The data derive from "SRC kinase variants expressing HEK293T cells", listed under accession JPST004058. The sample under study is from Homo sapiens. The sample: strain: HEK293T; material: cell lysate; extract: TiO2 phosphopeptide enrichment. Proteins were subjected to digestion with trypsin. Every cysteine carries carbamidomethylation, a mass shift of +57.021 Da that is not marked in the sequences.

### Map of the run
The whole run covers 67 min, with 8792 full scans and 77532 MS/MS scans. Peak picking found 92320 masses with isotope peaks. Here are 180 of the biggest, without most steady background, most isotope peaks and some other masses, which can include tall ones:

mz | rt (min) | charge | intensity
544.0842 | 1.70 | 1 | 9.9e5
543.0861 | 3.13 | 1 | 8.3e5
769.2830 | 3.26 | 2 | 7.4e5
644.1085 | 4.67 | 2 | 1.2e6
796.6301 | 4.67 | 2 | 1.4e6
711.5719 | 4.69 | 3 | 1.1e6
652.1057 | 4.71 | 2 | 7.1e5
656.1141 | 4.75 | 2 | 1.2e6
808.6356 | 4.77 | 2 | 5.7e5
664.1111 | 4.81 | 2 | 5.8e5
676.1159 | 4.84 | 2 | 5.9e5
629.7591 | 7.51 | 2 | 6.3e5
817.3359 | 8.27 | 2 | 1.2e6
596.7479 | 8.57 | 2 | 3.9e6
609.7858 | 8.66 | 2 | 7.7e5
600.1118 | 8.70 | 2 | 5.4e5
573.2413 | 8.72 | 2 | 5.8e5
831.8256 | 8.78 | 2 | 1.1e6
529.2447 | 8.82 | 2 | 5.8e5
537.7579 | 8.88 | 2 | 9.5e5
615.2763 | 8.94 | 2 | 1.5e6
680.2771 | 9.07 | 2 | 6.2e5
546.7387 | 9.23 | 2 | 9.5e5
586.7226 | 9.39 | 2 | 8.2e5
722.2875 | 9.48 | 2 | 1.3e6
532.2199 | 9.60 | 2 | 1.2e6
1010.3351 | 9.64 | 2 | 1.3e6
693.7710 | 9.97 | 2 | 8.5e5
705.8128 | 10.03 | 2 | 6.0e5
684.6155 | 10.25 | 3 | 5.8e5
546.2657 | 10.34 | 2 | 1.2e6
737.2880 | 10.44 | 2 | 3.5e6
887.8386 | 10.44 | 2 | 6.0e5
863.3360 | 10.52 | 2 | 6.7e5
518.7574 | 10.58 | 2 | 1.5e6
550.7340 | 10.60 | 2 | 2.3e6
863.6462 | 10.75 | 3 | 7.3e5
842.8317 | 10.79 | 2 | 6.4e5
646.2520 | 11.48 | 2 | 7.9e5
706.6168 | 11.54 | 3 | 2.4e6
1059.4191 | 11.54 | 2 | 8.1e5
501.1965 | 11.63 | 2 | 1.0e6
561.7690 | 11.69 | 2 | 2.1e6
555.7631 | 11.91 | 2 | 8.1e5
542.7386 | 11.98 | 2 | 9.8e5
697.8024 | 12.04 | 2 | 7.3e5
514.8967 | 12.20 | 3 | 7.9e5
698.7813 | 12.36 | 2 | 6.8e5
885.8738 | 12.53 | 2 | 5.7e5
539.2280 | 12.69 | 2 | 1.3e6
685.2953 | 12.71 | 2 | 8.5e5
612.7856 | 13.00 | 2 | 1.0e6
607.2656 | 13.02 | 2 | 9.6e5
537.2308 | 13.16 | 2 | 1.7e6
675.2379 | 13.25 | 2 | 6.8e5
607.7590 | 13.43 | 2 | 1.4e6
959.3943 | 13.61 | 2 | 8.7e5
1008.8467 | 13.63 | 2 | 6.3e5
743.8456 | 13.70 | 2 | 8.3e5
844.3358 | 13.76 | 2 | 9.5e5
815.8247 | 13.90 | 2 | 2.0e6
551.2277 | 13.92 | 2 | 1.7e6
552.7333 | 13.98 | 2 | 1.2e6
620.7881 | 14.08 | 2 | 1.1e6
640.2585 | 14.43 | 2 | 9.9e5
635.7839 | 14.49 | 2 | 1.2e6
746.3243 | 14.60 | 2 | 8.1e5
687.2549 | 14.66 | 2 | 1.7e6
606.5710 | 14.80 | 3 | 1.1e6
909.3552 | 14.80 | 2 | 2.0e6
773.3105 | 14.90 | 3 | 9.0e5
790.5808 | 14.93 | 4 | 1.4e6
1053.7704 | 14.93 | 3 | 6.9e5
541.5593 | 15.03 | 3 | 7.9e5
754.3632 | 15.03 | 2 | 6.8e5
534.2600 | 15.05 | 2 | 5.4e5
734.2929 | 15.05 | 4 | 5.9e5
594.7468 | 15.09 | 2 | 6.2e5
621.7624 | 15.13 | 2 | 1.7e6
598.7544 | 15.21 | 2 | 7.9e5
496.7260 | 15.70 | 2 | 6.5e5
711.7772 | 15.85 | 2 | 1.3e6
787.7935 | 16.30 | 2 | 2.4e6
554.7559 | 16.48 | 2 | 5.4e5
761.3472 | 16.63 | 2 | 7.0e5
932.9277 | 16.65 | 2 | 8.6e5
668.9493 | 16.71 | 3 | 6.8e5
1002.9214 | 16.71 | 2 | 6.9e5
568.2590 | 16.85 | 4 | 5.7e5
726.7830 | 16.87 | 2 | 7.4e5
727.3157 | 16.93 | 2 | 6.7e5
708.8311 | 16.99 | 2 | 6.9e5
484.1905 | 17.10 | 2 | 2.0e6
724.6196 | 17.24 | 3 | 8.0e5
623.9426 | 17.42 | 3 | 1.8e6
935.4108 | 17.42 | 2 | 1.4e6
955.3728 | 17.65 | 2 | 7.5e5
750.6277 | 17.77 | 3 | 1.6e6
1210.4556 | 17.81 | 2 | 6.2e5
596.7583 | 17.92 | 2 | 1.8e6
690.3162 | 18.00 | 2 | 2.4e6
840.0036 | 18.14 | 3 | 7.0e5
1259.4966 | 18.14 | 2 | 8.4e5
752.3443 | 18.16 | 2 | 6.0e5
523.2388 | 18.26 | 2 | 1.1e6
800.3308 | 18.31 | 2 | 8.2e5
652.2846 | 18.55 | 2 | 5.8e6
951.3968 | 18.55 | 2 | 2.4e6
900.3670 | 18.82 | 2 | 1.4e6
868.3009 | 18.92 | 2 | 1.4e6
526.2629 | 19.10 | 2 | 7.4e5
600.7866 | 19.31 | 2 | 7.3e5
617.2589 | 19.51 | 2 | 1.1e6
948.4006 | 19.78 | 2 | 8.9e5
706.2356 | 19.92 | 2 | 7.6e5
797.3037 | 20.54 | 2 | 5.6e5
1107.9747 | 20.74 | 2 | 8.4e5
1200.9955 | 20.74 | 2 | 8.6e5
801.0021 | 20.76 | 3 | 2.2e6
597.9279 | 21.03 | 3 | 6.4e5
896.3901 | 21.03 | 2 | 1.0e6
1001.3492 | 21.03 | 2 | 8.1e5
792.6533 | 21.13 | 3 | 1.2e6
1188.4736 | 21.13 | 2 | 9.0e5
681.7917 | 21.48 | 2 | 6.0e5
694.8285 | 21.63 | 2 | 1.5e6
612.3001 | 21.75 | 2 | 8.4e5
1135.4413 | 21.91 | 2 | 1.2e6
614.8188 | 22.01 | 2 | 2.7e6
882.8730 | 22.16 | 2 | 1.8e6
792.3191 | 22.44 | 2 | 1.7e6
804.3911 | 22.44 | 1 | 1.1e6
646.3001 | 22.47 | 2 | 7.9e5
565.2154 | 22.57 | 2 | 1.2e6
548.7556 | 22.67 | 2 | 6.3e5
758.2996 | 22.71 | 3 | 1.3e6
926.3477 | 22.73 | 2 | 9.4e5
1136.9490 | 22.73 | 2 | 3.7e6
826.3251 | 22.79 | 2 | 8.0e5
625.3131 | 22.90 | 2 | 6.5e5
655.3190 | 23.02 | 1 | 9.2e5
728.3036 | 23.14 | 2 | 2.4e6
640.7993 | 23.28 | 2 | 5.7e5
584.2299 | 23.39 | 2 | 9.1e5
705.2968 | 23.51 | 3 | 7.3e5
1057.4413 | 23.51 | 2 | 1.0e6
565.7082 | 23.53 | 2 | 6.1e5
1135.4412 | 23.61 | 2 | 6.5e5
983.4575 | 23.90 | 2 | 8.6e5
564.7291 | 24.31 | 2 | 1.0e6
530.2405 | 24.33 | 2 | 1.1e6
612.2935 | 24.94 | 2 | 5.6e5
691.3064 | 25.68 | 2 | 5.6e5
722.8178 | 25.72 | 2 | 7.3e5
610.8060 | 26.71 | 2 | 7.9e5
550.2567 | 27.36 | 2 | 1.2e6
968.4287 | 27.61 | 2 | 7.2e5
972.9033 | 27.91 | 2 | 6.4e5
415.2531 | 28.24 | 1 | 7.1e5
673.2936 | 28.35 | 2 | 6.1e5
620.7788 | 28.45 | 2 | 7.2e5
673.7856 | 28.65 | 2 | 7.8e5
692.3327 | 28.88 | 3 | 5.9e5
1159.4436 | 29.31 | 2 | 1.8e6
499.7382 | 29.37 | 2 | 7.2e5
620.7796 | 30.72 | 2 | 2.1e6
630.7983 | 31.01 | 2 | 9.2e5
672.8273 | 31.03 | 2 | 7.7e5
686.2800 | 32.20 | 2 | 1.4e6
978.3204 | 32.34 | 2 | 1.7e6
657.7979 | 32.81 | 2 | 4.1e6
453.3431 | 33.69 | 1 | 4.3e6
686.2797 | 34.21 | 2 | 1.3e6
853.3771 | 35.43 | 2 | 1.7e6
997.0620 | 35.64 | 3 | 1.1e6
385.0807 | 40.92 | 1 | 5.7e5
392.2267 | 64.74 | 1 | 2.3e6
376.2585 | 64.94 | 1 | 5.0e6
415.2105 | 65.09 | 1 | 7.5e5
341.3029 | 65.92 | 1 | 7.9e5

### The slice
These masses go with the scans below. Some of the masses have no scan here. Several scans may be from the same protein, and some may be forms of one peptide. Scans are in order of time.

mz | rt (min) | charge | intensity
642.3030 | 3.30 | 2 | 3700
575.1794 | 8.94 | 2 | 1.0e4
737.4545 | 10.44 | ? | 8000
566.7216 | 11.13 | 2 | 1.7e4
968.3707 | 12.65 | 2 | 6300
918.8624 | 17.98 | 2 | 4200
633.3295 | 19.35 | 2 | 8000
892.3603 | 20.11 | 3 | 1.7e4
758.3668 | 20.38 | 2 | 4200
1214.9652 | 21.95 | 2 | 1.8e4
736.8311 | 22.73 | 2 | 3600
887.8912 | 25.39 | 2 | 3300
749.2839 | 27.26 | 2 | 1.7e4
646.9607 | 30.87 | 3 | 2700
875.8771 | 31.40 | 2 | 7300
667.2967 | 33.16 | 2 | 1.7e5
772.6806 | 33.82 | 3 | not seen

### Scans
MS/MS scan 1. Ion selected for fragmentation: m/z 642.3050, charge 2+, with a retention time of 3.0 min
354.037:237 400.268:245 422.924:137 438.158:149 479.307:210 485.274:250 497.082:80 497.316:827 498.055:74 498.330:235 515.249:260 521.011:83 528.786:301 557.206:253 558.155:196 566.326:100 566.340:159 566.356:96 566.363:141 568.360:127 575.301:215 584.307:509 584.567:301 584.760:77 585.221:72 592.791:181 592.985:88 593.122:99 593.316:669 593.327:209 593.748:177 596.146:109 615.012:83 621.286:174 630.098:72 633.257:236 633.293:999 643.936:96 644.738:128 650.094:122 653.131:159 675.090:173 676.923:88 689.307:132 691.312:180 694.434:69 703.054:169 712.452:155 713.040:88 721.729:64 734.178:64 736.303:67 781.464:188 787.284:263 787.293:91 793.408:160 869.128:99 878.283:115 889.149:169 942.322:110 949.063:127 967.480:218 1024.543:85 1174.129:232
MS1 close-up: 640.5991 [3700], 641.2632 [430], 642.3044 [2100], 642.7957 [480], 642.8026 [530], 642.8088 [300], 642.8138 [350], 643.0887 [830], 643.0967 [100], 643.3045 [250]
Leading candidate: ESTSSKS[+79.9663]PPRK - 90% or ESTSS[+79.9663]KSPPRK - 10%
These differ only in where the modification sits.
Identified fragments (top candidate):
354.037 237 none
400.268 245 y3
422.924 137 none
438.158 149 none
479.307 210 y4-H2O
485.274 250 y9-H3PO4^2
497.082 80 none
497.316 827 y4
498.055 74 none
498.330 235 none
515.249 260 none
521.011 83 none
528.786 301 y10-H3PO4^2
557.206 253 none
558.155 196 none
566.326 100 none
566.340 159 y5-H3PO4
566.356 96 none
566.363 141 none
568.360 127 none
575.301 215 none
584.307 509 none
584.567 301 none
584.760 77 none
585.221 72 none
592.791 181 none
592.985 88 none
593.122 99 none
593.316 669 parent-H3PO4^2
593.327 209 none
593.748 177 none
596.146 109 none
615.012 83 none
621.286 174 none
630.098 72 none
633.257 236 none
633.293 999 parent-H2O^2
643.936 96 none
644.738 128 none
650.094 122 none
653.131 159 none
675.090 173 none
676.923 88 none
689.307 132 b7-H3PO4
691.312 180 none
694.434 69 y6-H3PO4
703.054 169 none
712.452 155 none
713.040 88 none
721.729 64 none
734.178 64 none
736.303 67 none
781.464 188 y7-H3PO4
787.284 263 b7
787.293 91 none
793.408 160 none
869.128 99 none
878.283 115 none
889.149 169 none
942.322 110 none
949.063 127 none
967.480 218 none
1024.543 85 none
1174.129 232 none

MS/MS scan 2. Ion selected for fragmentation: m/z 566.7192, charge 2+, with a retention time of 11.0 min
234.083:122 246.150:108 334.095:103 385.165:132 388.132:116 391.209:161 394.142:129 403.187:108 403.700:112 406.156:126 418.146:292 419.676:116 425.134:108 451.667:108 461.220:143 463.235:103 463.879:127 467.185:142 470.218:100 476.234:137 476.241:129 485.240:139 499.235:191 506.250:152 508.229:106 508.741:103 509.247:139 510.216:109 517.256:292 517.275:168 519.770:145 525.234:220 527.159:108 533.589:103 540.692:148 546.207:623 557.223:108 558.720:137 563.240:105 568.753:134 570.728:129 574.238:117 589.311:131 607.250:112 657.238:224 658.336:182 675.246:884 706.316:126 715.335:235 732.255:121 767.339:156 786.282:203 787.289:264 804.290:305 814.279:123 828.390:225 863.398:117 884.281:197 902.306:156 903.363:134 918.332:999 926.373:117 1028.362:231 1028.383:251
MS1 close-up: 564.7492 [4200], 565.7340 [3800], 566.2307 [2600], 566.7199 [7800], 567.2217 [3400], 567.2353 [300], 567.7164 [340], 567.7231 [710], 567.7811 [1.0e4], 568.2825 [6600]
Leading candidate: DVNEEY[+79.9663]GAR - 99%
Identified fragments:
234.083 122 none
246.150 108 none
334.095 103 none
385.165 132 none
388.132 116 none
391.209 161 none
394.142 129 y6-NH3^2
403.187 108 none
403.700 112 none
406.156 126 none
418.146 292 none
419.676 116 none
425.134 108 none
451.667 108 none
461.220 143 none
463.235 103 none
463.879 127 none
467.185 142 none
470.218 100 none
476.234 137 none
476.241 129 none
485.240 139 none
499.235 191 none
506.250 152 none
508.229 106 none
508.741 103 none
509.247 139 none
510.216 109 none
517.256 292 none
517.275 168 none
519.770 145 none
525.234 220 none
527.159 108 none
533.589 103 none
540.692 148 none
546.207 623 y4
557.223 108 none
558.720 137 none
563.240 105 none
568.753 134 none
570.728 129 none
574.238 117 none
589.311 131 none
607.250 112 none
657.238 224 y5-H2O
658.336 182 none
675.246 884 y5
706.316 126 none
715.335 235 none
732.255 121 none
767.339 156 none
786.282 203 y6-H2O
787.289 264 none
804.290 305 y6
814.279 123 none
828.390 225 none
863.398 117 none
884.281 197 none
902.306 156 none
903.363 134 none
918.332 999 y7
926.373 117 none
1028.362 231 none
1028.383 251 none

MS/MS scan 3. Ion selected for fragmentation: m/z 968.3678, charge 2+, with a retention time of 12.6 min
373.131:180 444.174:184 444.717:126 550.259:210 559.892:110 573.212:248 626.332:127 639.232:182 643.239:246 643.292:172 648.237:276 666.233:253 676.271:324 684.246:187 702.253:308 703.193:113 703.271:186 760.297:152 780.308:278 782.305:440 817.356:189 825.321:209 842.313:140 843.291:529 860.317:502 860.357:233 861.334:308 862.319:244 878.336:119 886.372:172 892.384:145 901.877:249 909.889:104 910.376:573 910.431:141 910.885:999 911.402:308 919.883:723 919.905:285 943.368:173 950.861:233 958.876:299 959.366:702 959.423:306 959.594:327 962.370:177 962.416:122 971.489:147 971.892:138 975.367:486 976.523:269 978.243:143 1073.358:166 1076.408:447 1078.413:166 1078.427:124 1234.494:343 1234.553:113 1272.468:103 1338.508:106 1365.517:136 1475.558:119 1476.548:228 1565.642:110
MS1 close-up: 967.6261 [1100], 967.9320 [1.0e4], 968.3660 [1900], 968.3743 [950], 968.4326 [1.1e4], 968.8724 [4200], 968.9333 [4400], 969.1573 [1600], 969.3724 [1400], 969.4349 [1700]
Leading candidate: EGGEAEESATDTTS[+79.9663]ETNK - 45% or EGGEAEESATDTT[+79.9663]SETNK - 20% or EGGEAEESATDTTSET[+79.9663]NK - 15% or EGGEAEESATDT[+79.9663]TSETNK - 10%
These differ only in where the modification sits.
Identified fragments (top candidate):
373.131 180 b4
444.174 184 b5
444.717 126 none
550.259 210 none
559.892 110 none
573.212 248 b6
626.332 127 none
639.232 182 none
643.239 246 none
643.292 172 none
648.237 276 none
666.233 253 none
676.271 324 none
684.246 187 b7-H2O
702.253 308 b7
703.193 113 none
703.271 186 none
760.297 152 none
780.308 278 none
782.305 440 y14^2
817.356 189 none
825.321 209 none
842.313 140 b9-H2O
843.291 529 none
860.317 502 b9
860.357 233 none
861.334 308 none
862.319 244 none
878.336 119 none
886.372 172 none
892.384 145 none
901.877 249 none
909.889 104 none
910.376 573 none
910.431 141 none
910.885 999 none
911.402 308 none
919.883 723 none
919.905 285 none
943.368 173 b10-H2O
950.861 233 none
958.876 299 none
959.366 702 parent-H2O^2
959.423 306 none
959.594 327 none
962.370 177 none
962.416 122 none
971.489 147 none
971.892 138 none
975.367 486 y8
976.523 269 none
978.243 143 none
1073.358 166 none
1076.408 447 b11
1078.413 166 none
1078.427 124 none
1234.494 343 y11
1234.553 113 none
1272.468 103 none
1338.508 106 none
1365.517 136 none
1475.558 119 y13-NH3
1476.548 228 b15-H3PO4
1565.642 110 none

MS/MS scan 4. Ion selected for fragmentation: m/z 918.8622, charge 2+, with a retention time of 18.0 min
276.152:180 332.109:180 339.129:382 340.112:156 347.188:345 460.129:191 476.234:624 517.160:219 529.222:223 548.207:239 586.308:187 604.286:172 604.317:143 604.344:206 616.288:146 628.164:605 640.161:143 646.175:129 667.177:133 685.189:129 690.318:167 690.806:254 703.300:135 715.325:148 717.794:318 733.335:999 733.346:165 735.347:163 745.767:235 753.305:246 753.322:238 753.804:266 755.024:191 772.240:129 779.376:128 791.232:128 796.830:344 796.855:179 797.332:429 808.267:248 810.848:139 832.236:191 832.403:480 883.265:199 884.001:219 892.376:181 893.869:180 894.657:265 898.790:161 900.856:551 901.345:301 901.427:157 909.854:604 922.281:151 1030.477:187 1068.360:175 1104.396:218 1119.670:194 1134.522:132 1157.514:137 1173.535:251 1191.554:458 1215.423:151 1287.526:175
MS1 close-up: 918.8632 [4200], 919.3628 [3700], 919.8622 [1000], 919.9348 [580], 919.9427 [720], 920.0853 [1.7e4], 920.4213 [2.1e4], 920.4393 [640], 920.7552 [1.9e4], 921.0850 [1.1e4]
Leading candidate: EDSAY[+79.9663]GSQSVEQEAEK - 98%
Identified fragments:
276.152 180 y2
332.109 180 b3
339.129 382 none
340.112 156 none
347.188 345 y3
460.129 191 none
476.234 624 y4
517.160 219 none
529.222 223 none
548.207 239 none
586.308 187 none
604.286 172 y5
604.317 143 none
604.344 206 none
616.288 146 none
628.164 605 b5-H2O
640.161 143 none
646.175 129 b5
667.177 133 none
685.189 129 b6-H2O
690.318 167 none
690.806 254 none
703.300 135 none
715.325 148 y6-H2O
717.794 318 y12^2
733.335 999 y6
733.346 165 none
735.347 163 none
745.767 235 none
753.305 246 y13^2
753.322 238 none
753.804 266 y13^2+i
755.024 191 none
772.240 129 none
779.376 128 none
791.232 128 none
796.830 344 y14^2
796.855 179 none
797.332 429 y14^2+i
808.267 248 none
810.848 139 none
832.236 191 none
832.403 480 y7
883.265 199 none
884.001 219 none
892.376 181 none
893.869 180 none
894.657 265 none
898.790 161 none
900.856 551 none
901.345 301 none
901.427 157 y8-H2O
909.854 604 parent-H2O^2
922.281 151 none
1030.477 187 y9-NH3
1068.360 175 none
1104.396 218 b10
1119.670 194 none
1134.522 132 y10
1157.514 137 none
1173.535 251 y11-H2O
1191.554 458 y11
1215.423 151 b11-H2O
1287.526 175 none

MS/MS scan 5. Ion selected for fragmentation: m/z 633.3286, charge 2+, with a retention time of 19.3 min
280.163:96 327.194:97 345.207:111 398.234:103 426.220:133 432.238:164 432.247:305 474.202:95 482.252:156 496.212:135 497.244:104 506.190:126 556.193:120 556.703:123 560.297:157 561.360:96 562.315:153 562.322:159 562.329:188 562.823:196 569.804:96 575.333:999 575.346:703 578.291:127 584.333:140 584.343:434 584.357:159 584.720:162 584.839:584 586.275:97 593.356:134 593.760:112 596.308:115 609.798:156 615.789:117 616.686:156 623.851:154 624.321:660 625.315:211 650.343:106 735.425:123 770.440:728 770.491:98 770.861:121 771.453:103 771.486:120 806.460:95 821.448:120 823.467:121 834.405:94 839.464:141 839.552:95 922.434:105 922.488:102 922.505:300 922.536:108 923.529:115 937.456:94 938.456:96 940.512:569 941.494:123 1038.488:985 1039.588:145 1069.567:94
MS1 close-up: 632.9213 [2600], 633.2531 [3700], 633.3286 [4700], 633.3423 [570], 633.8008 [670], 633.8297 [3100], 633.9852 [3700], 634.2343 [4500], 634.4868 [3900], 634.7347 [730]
Leading candidate: KVTS[+79.9663]PLQSPTK - 95%
Identified fragments:
280.163 96 none
327.194 97 none
345.207 111 y3
398.234 103 b4-H3PO4
426.220 133 none
432.238 164 none
432.247 305 y4
474.202 95 none
482.252 156 none
496.212 135 b4
497.244 104 none
506.190 126 none
556.193 120 none
556.703 123 none
560.297 157 y5
561.360 96 none
562.315 153 none
562.322 159 none
562.329 188 none
562.823 196 none
569.804 96 none
575.333 999 none
575.346 703 none
578.291 127 none
584.333 140 none
584.343 434 parent-H3PO4^2
584.357 159 none
584.720 162 none
584.839 584 none
586.275 97 none
593.356 134 none
593.760 112 none
596.308 115 none
609.798 156 none
615.789 117 none
616.686 156 none
623.851 154 none
624.321 660 parent-H2O^2
625.315 211 none
650.343 106 none
735.425 123 none
770.440 728 y7
770.491 98 none
770.861 121 none
771.453 103 none
771.486 120 none
806.460 95 none
821.448 120 none
823.467 121 b8-H3PO4
834.405 94 b7
839.464 141 y8-H3PO4
839.552 95 none
922.434 105 none
922.488 102 none
922.505 300 none
922.536 108 none
923.529 115 none
937.456 94 y8
938.456 96 y8+i
940.512 569 y9-H3PO4
941.494 123 none
1038.488 985 y9
1039.588 145 y10-H3PO4
1069.567 94 none

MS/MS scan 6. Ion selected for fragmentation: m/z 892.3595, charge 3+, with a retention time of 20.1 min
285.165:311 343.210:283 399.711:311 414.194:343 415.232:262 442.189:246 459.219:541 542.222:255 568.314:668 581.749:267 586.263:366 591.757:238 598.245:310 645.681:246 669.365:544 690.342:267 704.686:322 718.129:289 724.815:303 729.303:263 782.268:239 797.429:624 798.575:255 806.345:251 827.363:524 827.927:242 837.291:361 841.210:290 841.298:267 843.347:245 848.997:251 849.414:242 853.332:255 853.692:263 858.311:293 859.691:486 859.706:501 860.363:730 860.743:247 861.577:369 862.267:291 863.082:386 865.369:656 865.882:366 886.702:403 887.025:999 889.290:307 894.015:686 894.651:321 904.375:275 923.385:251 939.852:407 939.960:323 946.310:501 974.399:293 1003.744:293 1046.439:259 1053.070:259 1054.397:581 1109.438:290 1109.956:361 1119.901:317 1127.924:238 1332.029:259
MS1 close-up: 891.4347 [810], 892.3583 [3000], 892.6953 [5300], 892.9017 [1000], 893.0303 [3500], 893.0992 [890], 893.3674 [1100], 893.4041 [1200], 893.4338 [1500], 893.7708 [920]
Leading candidate: SASNVPS[+79.9663]GKS[+79.9663]TDEEEEAQTPQAPR - 25% or SASNVPS[+79.9663]GKST[+79.9663]DEEEEAQTPQAPR - 10% or SASNVPSGKS[+79.9663]T[+79.9663]DEEEEAQTPQAPR - 5% or S[+79.9663]ASNVPS[+79.9663]GKSTDEEEEAQTPQAPR - 5%
These differ only in where the modification sits.
Identified fragments (top candidate):
285.165 311 none
343.210 283 y3
399.711 311 none
414.194 343 none
415.232 262 none
442.189 246 b5-NH3
459.219 541 b5
542.222 255 none
568.314 668 y5
581.749 267 none
586.263 366 none
591.757 238 none
598.245 310 none
645.681 246 none
669.365 544 y6
690.342 267 none
704.686 322 none
718.129 289 none
724.815 303 none
729.303 263 none
782.268 239 none
797.429 624 y7
798.575 255 none
806.345 251 none
827.363 524 none
827.927 242 none
837.291 361 none
841.210 290 none
841.298 267 none
843.347 245 none
848.997 251 none
849.414 242 none
853.332 255 none
853.692 263 none
858.311 293 none
859.691 486 none
859.706 501 parent-H3PO4^3
860.363 730 none
860.743 247 none
861.577 369 none
862.267 291 none
863.082 386 none
865.369 656 none
865.882 366 none
886.702 403 parent-NH3^3
887.025 999 none
889.290 307 none
894.015 686 none
894.651 321 none
904.375 275 none
923.385 251 none
939.852 407 b17^2
939.960 323 none
946.310 501 none
974.399 293 none
1003.744 293 none
1046.439 259 none
1053.070 259 none
1054.397 581 b19^2
1109.438 290 none
1109.956 361 none
1119.901 317 none
1127.924 238 none
1332.029 259 none

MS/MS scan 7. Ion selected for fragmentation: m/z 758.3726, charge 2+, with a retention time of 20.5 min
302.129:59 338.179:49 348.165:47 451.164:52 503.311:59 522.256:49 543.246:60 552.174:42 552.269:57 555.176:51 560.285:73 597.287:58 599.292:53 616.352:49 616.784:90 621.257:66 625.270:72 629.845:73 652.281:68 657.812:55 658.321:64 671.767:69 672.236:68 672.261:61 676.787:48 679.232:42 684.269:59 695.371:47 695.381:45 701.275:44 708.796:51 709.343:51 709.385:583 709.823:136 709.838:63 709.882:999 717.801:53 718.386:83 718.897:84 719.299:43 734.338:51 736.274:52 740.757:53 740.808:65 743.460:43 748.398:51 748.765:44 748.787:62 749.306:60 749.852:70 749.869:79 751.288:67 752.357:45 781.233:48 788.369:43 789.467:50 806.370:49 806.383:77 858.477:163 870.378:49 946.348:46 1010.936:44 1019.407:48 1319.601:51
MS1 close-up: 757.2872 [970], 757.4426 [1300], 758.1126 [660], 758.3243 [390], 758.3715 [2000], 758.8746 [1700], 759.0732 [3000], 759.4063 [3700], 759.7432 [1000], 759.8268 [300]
Leading candidate: VPPREPLS[+79.9663]PSNSR - 85%
Identified fragments:
302.129 59 none
338.179 49 none
348.165 47 none
451.164 52 none
503.311 59 none
522.256 49 none
543.246 60 y5-NH3
552.174 42 none
552.269 57 none
555.176 51 none
560.285 73 y5
597.287 58 none
599.292 53 none
616.352 49 none
616.784 90 none
621.257 66 none
625.270 72 none
629.845 73 none
652.281 68 none
657.812 55 none
658.321 64 none
671.767 69 none
672.236 68 none
672.261 61 none
676.787 48 none
679.232 42 none
684.269 59 none
695.371 47 none
695.381 45 none
701.275 44 none
708.796 51 none
709.343 51 none
709.385 583 parent-H3PO4^2
709.823 136 none
709.838 63 none
709.882 999 parent-H3PO4^2+i
717.801 53 none
718.386 83 none
718.897 84 none
719.299 43 none
734.338 51 none
736.274 52 none
740.757 53 none
740.808 65 none
743.460 43 none
748.398 51 none
748.765 44 none
748.787 62 none
749.306 60 none
749.852 70 parent-NH3^2
749.869 79 none
751.288 67 none
752.357 45 none
781.233 48 none
788.369 43 none
789.467 50 b7
806.370 49 none
806.383 77 none
858.477 163 b8-H3PO4
870.378 49 none
946.348 46 none
1010.936 44 none
1019.407 48 none
1319.601 51 y11

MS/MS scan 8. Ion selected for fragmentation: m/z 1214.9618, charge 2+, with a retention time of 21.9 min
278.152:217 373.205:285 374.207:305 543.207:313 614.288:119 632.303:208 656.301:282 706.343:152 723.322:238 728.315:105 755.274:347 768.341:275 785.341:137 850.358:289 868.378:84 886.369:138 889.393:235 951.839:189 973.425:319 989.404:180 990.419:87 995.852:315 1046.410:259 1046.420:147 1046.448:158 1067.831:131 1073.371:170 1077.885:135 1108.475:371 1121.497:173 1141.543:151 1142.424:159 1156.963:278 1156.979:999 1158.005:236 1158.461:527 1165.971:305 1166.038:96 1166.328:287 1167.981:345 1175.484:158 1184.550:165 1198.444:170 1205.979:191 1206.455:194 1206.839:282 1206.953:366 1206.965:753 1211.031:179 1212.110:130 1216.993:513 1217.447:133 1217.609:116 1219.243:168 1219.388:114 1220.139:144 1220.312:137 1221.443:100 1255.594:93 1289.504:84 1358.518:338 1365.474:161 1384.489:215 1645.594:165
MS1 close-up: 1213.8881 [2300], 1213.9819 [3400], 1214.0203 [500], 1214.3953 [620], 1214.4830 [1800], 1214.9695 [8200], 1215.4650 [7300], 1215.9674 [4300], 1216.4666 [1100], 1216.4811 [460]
Leading candidate: IYYSEETSS[+79.9663]DQGNEDEEEPK - 65% or IYYSEETS[+79.9663]SDQGNEDEEEPK - 15% or IYYSEET[+79.9663]SSDQGNEDEEEPK - 5%
These differ only in where the modification sits.
Identified fragments (top candidate):
278.152 217 none
373.205 285 y3
374.207 305 none
543.207 313 internal YYSE
614.288 119 none
632.303 208 none
656.301 282 b5
706.343 152 none
723.322 238 none
728.315 105 y6-H2O
755.274 347 none
768.341 275 none
785.341 137 b6
850.358 289 none
868.378 84 b7-H2O
886.369 138 b7
889.393 235 none
951.839 189 y16^2
973.425 319 b8
989.404 180 y8
990.419 87 none
995.852 315 none
1046.410 259 none
1046.420 147 y9
1046.448 158 none
1067.831 131 none
1073.371 170 none
1077.885 135 none
1108.475 371 none
1121.497 173 none
1141.543 151 none
1142.424 159 none
1156.963 278 none
1156.979 999 none
1158.005 236 none
1158.461 527 none
1165.971 305 parent-H3PO4^2
1166.038 96 none
1166.328 287 none
1167.981 345 none
1175.484 158 none
1184.550 165 none
1198.444 170 none
1205.979 191 parent-H2O^2
1206.455 194 parent-NH3^2
1206.839 282 none
1206.953 366 parent-NH3^2+i
1206.965 753 none
1211.031 179 none
1212.110 130 none
1216.993 513 none
1217.447 133 none
1217.609 116 none
1219.243 168 none
1219.388 114 none
1220.139 144 none
1220.312 137 none
1221.443 100 none
1255.594 93 none
1289.504 84 y11
1358.518 338 y12-H3PO4
1365.474 161 b11-H2O
1384.489 215 none
1645.594 165 none

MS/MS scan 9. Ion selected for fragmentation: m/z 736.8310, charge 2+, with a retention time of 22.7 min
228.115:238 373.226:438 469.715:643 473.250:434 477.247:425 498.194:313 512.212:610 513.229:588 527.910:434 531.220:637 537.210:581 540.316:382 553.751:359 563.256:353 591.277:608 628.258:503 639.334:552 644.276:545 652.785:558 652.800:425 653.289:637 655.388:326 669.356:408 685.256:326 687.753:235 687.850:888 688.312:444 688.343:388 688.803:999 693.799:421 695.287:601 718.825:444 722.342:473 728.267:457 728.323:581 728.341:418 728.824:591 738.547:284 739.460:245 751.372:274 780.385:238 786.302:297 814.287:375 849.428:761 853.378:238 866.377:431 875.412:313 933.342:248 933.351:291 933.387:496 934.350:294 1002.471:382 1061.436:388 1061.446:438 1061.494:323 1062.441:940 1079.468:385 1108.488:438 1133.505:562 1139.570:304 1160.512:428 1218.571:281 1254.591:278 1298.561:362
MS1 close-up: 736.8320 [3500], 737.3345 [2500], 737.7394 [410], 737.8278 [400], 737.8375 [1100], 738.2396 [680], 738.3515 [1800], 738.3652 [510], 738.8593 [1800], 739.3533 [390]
Leading candidate: PASGVKEEWY[+79.9663]AR - 99%
Identified fragments:
228.115 238 none
373.226 438 none
469.715 643 none
473.250 434 none
477.247 425 none
498.194 313 none
512.212 610 none
513.229 588 none
527.910 434 none
531.220 637 y7^2
537.210 581 none
540.316 382 b6
553.751 359 none
563.256 353 none
591.277 608 none
628.258 503 none
639.334 552 none
644.276 545 y10-NH3^2
652.785 558 y10^2
652.800 425 none
653.289 637 y10^2+i
655.388 326 none
669.356 408 b7
685.256 326 none
687.753 235 none
687.850 888 parent-H3PO4^2
688.312 444 y11^2
688.343 388 none
688.803 999 none
693.799 421 none
695.287 601 none
718.825 444 none
722.342 473 none
728.267 457 none
728.323 581 parent-NH3^2
728.341 418 none
728.824 591 parent-NH3^2+i
738.547 284 none
739.460 245 none
751.372 274 none
780.385 238 b8-H2O
786.302 297 y5-H2O
814.287 375 none
849.428 761 none
853.378 238 none
866.377 431 none
875.412 313 none
933.342 248 none
933.351 291 y6
933.387 496 none
934.350 294 y6+i
1002.471 382 none
1061.436 388 none
1061.446 438 y7
1061.494 323 none
1062.441 940 none
1079.468 385 none
1108.488 438 none
1133.505 562 none
1139.570 304 none
1160.512 428 y8
1218.571 281 none
1254.591 278 none
1298.561 362 b11

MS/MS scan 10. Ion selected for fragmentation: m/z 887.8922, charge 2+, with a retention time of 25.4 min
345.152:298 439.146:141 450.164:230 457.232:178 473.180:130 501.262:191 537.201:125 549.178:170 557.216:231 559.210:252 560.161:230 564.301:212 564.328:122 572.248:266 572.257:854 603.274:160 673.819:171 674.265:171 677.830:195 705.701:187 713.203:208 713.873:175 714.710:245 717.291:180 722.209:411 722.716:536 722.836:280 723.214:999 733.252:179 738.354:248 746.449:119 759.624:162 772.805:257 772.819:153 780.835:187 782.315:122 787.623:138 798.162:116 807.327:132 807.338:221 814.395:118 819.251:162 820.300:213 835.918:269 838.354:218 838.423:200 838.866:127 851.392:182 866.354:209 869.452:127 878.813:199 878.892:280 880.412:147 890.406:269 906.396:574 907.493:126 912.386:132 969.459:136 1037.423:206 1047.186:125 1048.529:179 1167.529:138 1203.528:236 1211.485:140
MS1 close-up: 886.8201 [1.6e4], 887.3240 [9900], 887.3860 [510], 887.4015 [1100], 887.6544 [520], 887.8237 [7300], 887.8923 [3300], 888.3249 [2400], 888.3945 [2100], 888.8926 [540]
Leading candidate: VIEDDPEAVY[+79.9663]TTTGGK - 90%
Identified fragments:
345.152 298 none
439.146 141 none
450.164 230 none
457.232 178 b4
473.180 130 none
501.262 191 none
537.201 125 none
549.178 170 none
557.216 231 none
559.210 252 none
560.161 230 none
564.301 212 y6
564.328 122 none
572.248 266 none
572.257 854 b5
603.274 160 none
673.819 171 none
674.265 171 none
677.830 195 none
705.701 187 none
713.203 208 none
713.873 175 none
714.710 245 none
717.291 180 y13^2
722.209 411 none
722.716 536 none
722.836 280 none
723.214 999 none
733.252 179 none
738.354 248 none
746.449 119 none
759.624 162 none
772.805 257 y14-H2O^2
772.819 153 none
780.835 187 none
782.315 122 none
787.623 138 none
798.162 116 none
807.327 132 y7
807.338 221 none
814.395 118 none
819.251 162 none
820.300 213 none
835.918 269 none
838.354 218 y15^2
838.423 200 none
838.866 127 none
851.392 182 none
866.354 209 none
869.452 127 none
878.813 199 none
878.892 280 parent-H2O^2
880.412 147 none
890.406 269 none
906.396 574 y8
907.493 126 none
912.386 132 none
969.459 136 none
1037.423 206 none
1047.186 125 none
1048.529 179 none
1167.529 138 none
1203.528 236 y11
1211.485 140 b10

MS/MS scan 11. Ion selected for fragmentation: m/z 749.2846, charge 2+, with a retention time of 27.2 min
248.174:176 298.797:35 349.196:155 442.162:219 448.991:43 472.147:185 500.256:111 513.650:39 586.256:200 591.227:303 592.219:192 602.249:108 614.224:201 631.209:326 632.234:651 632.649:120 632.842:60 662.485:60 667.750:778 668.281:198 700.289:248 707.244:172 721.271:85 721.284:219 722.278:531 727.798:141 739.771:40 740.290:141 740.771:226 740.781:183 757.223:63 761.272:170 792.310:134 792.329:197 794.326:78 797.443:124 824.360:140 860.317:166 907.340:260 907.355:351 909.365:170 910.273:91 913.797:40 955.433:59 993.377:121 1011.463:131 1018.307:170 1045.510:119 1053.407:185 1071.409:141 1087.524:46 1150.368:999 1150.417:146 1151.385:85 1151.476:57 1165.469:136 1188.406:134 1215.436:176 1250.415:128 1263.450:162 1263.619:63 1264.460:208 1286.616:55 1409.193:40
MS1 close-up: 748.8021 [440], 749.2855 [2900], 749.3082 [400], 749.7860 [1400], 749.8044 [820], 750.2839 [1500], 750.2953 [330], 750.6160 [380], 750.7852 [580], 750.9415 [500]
Leading candidate: YALY[+79.9663]DATY[+79.9663]ETK - 95%
Identified fragments:
248.174 176 none
298.797 35 none
349.196 155 none
442.162 219 none
448.991 43 none
472.147 185 internal LY[+79.9663]D
500.256 111 none
513.650 39 none
586.256 200 none
591.227 303 b4
592.219 192 none
602.249 108 none
614.224 201 none
631.209 326 none
632.234 651 y9^2
632.649 120 none
632.842 60 none
662.485 60 none
667.750 778 y10^2
668.281 198 none
700.289 248 parent-H3PO4^2
707.244 172 none
721.271 85 none
721.284 219 y5
722.278 531 none
727.798 141 none
739.771 40 none
740.290 141 parent-H2O^2
740.771 226 parent-NH3^2
740.781 183 none
757.223 63 none
761.272 170 none
792.310 134 y6
792.329 197 none
794.326 78 none
797.443 124 none
824.360 140 none
860.317 166 b7-H2O
907.340 260 y7
907.355 351 none
909.365 170 none
910.273 91 none
913.797 40 none
955.433 59 none
993.377 121 none
1011.463 131 none
1018.307 170 none
1045.510 119 none
1053.407 185 none
1071.409 141 none
1087.524 46 none
1150.368 999 y8
1150.417 146 none
1151.385 85 none
1151.476 57 none
1165.469 136 none
1188.406 134 none
1215.436 176 none
1250.415 128 b9
1263.450 162 y9
1263.619 63 none
1264.460 208 y9+i
1286.616 55 none
1409.193 40 none

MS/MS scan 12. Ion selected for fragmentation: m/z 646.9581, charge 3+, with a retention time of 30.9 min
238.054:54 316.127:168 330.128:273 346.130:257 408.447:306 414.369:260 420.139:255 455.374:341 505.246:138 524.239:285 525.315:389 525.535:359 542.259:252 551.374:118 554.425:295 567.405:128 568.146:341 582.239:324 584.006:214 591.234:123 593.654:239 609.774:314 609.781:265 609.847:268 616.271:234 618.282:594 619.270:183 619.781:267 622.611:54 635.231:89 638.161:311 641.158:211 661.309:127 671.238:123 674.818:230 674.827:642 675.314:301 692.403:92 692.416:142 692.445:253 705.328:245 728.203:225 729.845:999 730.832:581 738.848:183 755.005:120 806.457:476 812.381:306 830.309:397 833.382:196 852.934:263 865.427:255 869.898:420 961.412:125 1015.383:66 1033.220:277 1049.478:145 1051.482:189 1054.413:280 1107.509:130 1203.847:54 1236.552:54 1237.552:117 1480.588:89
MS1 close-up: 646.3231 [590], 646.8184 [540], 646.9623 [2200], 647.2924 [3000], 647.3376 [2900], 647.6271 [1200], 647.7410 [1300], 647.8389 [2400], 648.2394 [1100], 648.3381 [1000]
Leading candidate: AEDFQIEGY[+79.9663]NPHPTIK - 99%
Identified fragments:
238.054 54 none
316.127 168 none
330.128 273 none
346.130 257 none
408.447 306 none
414.369 260 none
420.139 255 none
455.374 341 none
505.246 138 none
524.239 285 none
525.315 389 none
525.535 359 none
542.259 252 none
551.374 118 none
554.425 295 none
567.405 128 none
568.146 341 none
582.239 324 none
584.006 214 none
591.234 123 b5
593.654 239 none
609.774 314 y10-NH3^2
609.781 265 none
609.847 268 none
616.271 234 none
618.282 594 y10^2
619.270 183 none
619.781 267 none
622.611 54 none
635.231 89 none
638.161 311 none
641.158 211 none
661.309 127 none
671.238 123 none
674.818 230 y11^2
674.827 642 none
675.314 301 none
692.403 92 y6
692.416 142 none
692.445 253 none
705.328 245 none
728.203 225 none
729.845 999 y12-H2O^2
730.832 581 none
738.848 183 y12^2
755.005 120 none
806.457 476 y7
812.381 306 y13^2
830.309 397 none
833.382 196 b7
852.934 263 none
865.427 255 none
869.898 420 y14^2
961.412 125 none
1015.383 66 none
1033.220 277 none
1049.478 145 y8
1051.482 189 none
1054.413 280 none
1107.509 130 none
1203.847 54 none
1236.552 54 none
1237.552 117 none
1480.588 89 none

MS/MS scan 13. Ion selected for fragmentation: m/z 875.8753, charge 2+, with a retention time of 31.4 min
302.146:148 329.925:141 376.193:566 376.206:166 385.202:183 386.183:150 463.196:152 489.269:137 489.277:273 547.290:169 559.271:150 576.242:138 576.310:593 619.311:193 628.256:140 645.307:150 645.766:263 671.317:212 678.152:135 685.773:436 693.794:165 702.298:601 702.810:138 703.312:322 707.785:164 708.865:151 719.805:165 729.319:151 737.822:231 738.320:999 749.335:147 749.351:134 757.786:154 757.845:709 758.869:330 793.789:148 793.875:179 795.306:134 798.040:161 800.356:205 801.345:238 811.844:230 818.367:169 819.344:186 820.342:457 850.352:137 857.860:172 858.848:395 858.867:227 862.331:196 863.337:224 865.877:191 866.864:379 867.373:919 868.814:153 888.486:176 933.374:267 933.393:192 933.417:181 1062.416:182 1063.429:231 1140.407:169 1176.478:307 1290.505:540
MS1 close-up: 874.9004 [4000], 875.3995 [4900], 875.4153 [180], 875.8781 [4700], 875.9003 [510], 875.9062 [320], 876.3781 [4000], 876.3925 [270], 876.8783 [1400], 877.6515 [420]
Leading candidate: EFALNNENY[+79.9663]SLSNR - 99%
Identified fragments:
302.146 148 none
329.925 141 none
376.193 566 y3
376.206 166 none
385.202 183 none
386.183 150 none
463.196 152 none
489.269 137 none
489.277 273 y4
547.290 169 none
559.271 150 none
576.242 138 none
576.310 593 y5
619.311 193 none
628.256 140 none
645.307 150 none
645.766 263 y10^2
671.317 212 b6-H2O
678.152 135 none
685.773 436 none
693.794 165 y11-NH3^2
702.298 601 y11^2
702.810 138 none
703.312 322 none
707.785 164 none
708.865 151 none
719.805 165 none
729.319 151 y12-NH3^2
737.822 231 y12^2
738.320 999 none
749.335 147 none
749.351 134 none
757.786 154 none
757.845 709 none
758.869 330 none
793.789 148 none
793.875 179 none
795.306 134 none
798.040 161 none
800.356 205 b7-H2O
801.345 238 b7-NH3
811.844 230 none
818.367 169 b7
819.344 186 y6
820.342 457 none
850.352 137 none
857.860 172 none
858.848 395 none
858.867 227 none
862.331 196 none
863.337 224 none
865.877 191 none
866.864 379 parent-H2O^2
867.373 919 parent-NH3^2
868.814 153 none
888.486 176 none
933.374 267 y7
933.393 192 none
933.417 181 none
1062.416 182 y8
1063.429 231 none
1140.407 169 none
1176.478 307 y9
1290.505 540 y10

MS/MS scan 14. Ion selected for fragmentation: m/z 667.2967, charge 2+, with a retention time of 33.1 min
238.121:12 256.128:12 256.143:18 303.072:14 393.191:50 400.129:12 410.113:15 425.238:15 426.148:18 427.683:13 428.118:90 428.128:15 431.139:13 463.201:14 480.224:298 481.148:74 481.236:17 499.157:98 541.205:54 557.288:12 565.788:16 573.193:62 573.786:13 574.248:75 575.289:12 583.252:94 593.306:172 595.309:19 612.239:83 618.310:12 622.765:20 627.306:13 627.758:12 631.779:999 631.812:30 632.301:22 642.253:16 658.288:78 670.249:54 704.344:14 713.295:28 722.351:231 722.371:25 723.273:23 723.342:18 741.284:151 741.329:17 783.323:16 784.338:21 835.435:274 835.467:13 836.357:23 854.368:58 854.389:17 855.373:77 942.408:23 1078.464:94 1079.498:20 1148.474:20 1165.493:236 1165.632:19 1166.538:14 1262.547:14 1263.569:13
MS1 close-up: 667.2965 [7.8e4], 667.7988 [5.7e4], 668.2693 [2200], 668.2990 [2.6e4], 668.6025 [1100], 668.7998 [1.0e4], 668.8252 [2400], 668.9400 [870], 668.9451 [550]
Leading candidate: APSY[+79.9663]LEISSMR - 99%
Identified fragments:
238.121 12 b3-H2O
256.128 12 b3
256.143 18 none
303.072 14 none
393.191 50 y3
400.129 12 none
410.113 15 internal PSY[+79.9663]-H2O
425.238 15 none
426.148 18 none
427.683 13 none
428.118 90 internal PSY[+79.9663]
428.128 15 none
431.139 13 none
463.201 14 y4-NH3
480.224 298 y4
481.148 74 b4-H2O
481.236 17 none
499.157 98 b4
541.205 54 internal PSY[+79.9663]L
557.288 12 none
565.788 16 none
573.193 62 internal SY[+79.9663]LE
573.786 13 none
574.248 75 y9-H2O^2
575.289 12 y5-H2O
583.252 94 y9^2
593.306 172 y5
595.309 19 none
612.239 83 b5
618.310 12 parent-H3PO4^2
622.765 20 y10-H2O^2
627.306 13 none
627.758 12 none
631.779 999 y10^2
631.812 30 none
632.301 22 none
642.253 16 none
658.288 78 parent-H2O^2
670.249 54 internal PSY[+79.9663]LE
704.344 14 y6-H2O
713.295 28 none
722.351 231 y6
722.371 25 none
723.273 23 b6-H2O
723.342 18 none
741.284 151 b6
741.329 17 none
783.323 16 none
784.338 21 none
835.435 274 y7
835.467 13 none
836.357 23 b7-H2O
854.368 58 b7
854.389 17 none
855.373 77 none
942.408 23 none
1078.464 94 y8
1079.498 20 none
1148.474 20 y9-NH3
1165.493 236 y9
1165.632 19 none
1166.538 14 none
1262.547 14 y10
1263.569 13 none

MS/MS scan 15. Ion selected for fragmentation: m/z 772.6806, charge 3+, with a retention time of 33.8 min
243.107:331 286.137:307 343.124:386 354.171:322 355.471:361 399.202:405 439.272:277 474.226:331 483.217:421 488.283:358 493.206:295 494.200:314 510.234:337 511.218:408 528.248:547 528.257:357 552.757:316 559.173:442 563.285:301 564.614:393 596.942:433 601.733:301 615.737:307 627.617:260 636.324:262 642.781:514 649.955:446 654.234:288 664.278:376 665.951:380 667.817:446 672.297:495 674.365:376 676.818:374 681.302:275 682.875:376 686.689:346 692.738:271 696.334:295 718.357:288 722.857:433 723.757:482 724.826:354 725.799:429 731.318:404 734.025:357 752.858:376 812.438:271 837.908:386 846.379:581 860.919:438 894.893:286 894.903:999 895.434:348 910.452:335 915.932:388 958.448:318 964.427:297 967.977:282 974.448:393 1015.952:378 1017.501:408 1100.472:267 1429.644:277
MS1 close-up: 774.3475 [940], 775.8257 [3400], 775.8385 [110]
Leading candidate: EGVNQPAAVVMEDSS[+79.9663]PHEALR - 65% or EGVNQPAAVVMEDS[+79.9663]SPHEALR - 20%
These differ only in where the modification sits.
Identified fragments (top candidate):
243.107 331 none
286.137 307 b3
343.124 386 none
354.171 322 none
355.471 361 none
399.202 405 internal GVNQ
439.272 277 none
474.226 331 none
483.217 421 none
488.283 358 y4
493.206 295 none
494.200 314 none
510.234 337 b5-H2O
511.218 408 b5-NH3
528.248 547 b5
528.257 357 none
552.757 316 none
559.173 442 none
563.285 301 none
564.614 393 none
596.942 433 none
601.733 301 none
615.737 307 none
627.617 260 none
636.324 262 none
642.781 514 none
649.955 446 none
654.234 288 none
664.278 376 none
665.951 380 none
667.817 446 none
672.297 495 none
674.365 376 none
676.818 374 y12-H3PO4^2
681.302 275 none
682.875 376 none
686.689 346 none
692.738 271 none
696.334 295 b7
718.357 288 none
722.857 433 none
723.757 482 none
724.826 354 none
725.799 429 y12^2
731.318 404 none
734.025 357 none
752.858 376 none
812.438 271 none
837.908 386 none
846.379 581 y15^2
860.919 438 none
894.893 286 none
894.903 999 y16^2
895.434 348 none
910.452 335 none
915.932 388 none
958.448 318 none
964.427 297 none
967.977 282 none
974.448 393 none
1015.952 378 y18^2
1017.501 408 none
1100.472 267 none
1429.644 277 none

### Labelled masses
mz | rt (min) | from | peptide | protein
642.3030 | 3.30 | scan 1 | ESTSSKS[+79.9663]PPRK (site uncertain) | GTF2I
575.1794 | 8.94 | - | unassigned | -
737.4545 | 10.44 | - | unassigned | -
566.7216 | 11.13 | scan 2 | DVNEEY[+79.9663]GAR | MGA
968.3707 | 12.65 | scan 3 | EGGEAEESATDTTS[+79.9663]ETNK (site uncertain) | PAG1
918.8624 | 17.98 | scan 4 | EDSAY[+79.9663]GSQSVEQEAEK | NFKB2
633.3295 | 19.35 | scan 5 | KVTS[+79.9663]PLQSPTK | PLEKHA7
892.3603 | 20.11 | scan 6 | SASNVPS[+79.9663]GKS[+79.9663]TDEEEEAQTPQAPR (only a guess) | RCOR3, if the peptide is right
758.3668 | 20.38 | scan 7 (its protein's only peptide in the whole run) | VPPREPLS[+79.9663]PSNSR | ERRFI1 (rests on one peptide)
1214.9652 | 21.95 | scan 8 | IYYSEETSS[+79.9663]DQGNEDEEEPK (site uncertain) | PLCG1
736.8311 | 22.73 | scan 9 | PASGVKEEWY[+79.9663]AR | GTF2I
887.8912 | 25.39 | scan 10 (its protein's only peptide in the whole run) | VIEDDPEAVY[+79.9663]TTTGGK | EPHA7 (rests on one peptide)
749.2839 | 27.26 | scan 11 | YALY[+79.9663]DATY[+79.9663]ETK | CFL1 (or a close relative)
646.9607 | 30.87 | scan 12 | AEDFQIEGY[+79.9663]NPHPTIK | TYMS
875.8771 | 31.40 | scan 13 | EFALNNENY[+79.9663]SLSNR | LUZP1
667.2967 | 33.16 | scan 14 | APSY[+79.9663]LEISSMR | GTF2I
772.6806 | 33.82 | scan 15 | EGVNQPAAVVMEDSS[+79.9663]PHEALR (site uncertain) | LUZP1

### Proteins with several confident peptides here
- Scans 1, 9 and 14: 3 peptides of General transcription factor II-I (GTF2I, P78347). These scans cover residues 451-462, 817-827 and 917-927 of its 998 residues.
- Scans 13 and 15: 2 peptides of Leucine zipper protein 1 (LUZP1, Q86V48). These scans cover residues 406-419 and 625-645 of its 1076 residues.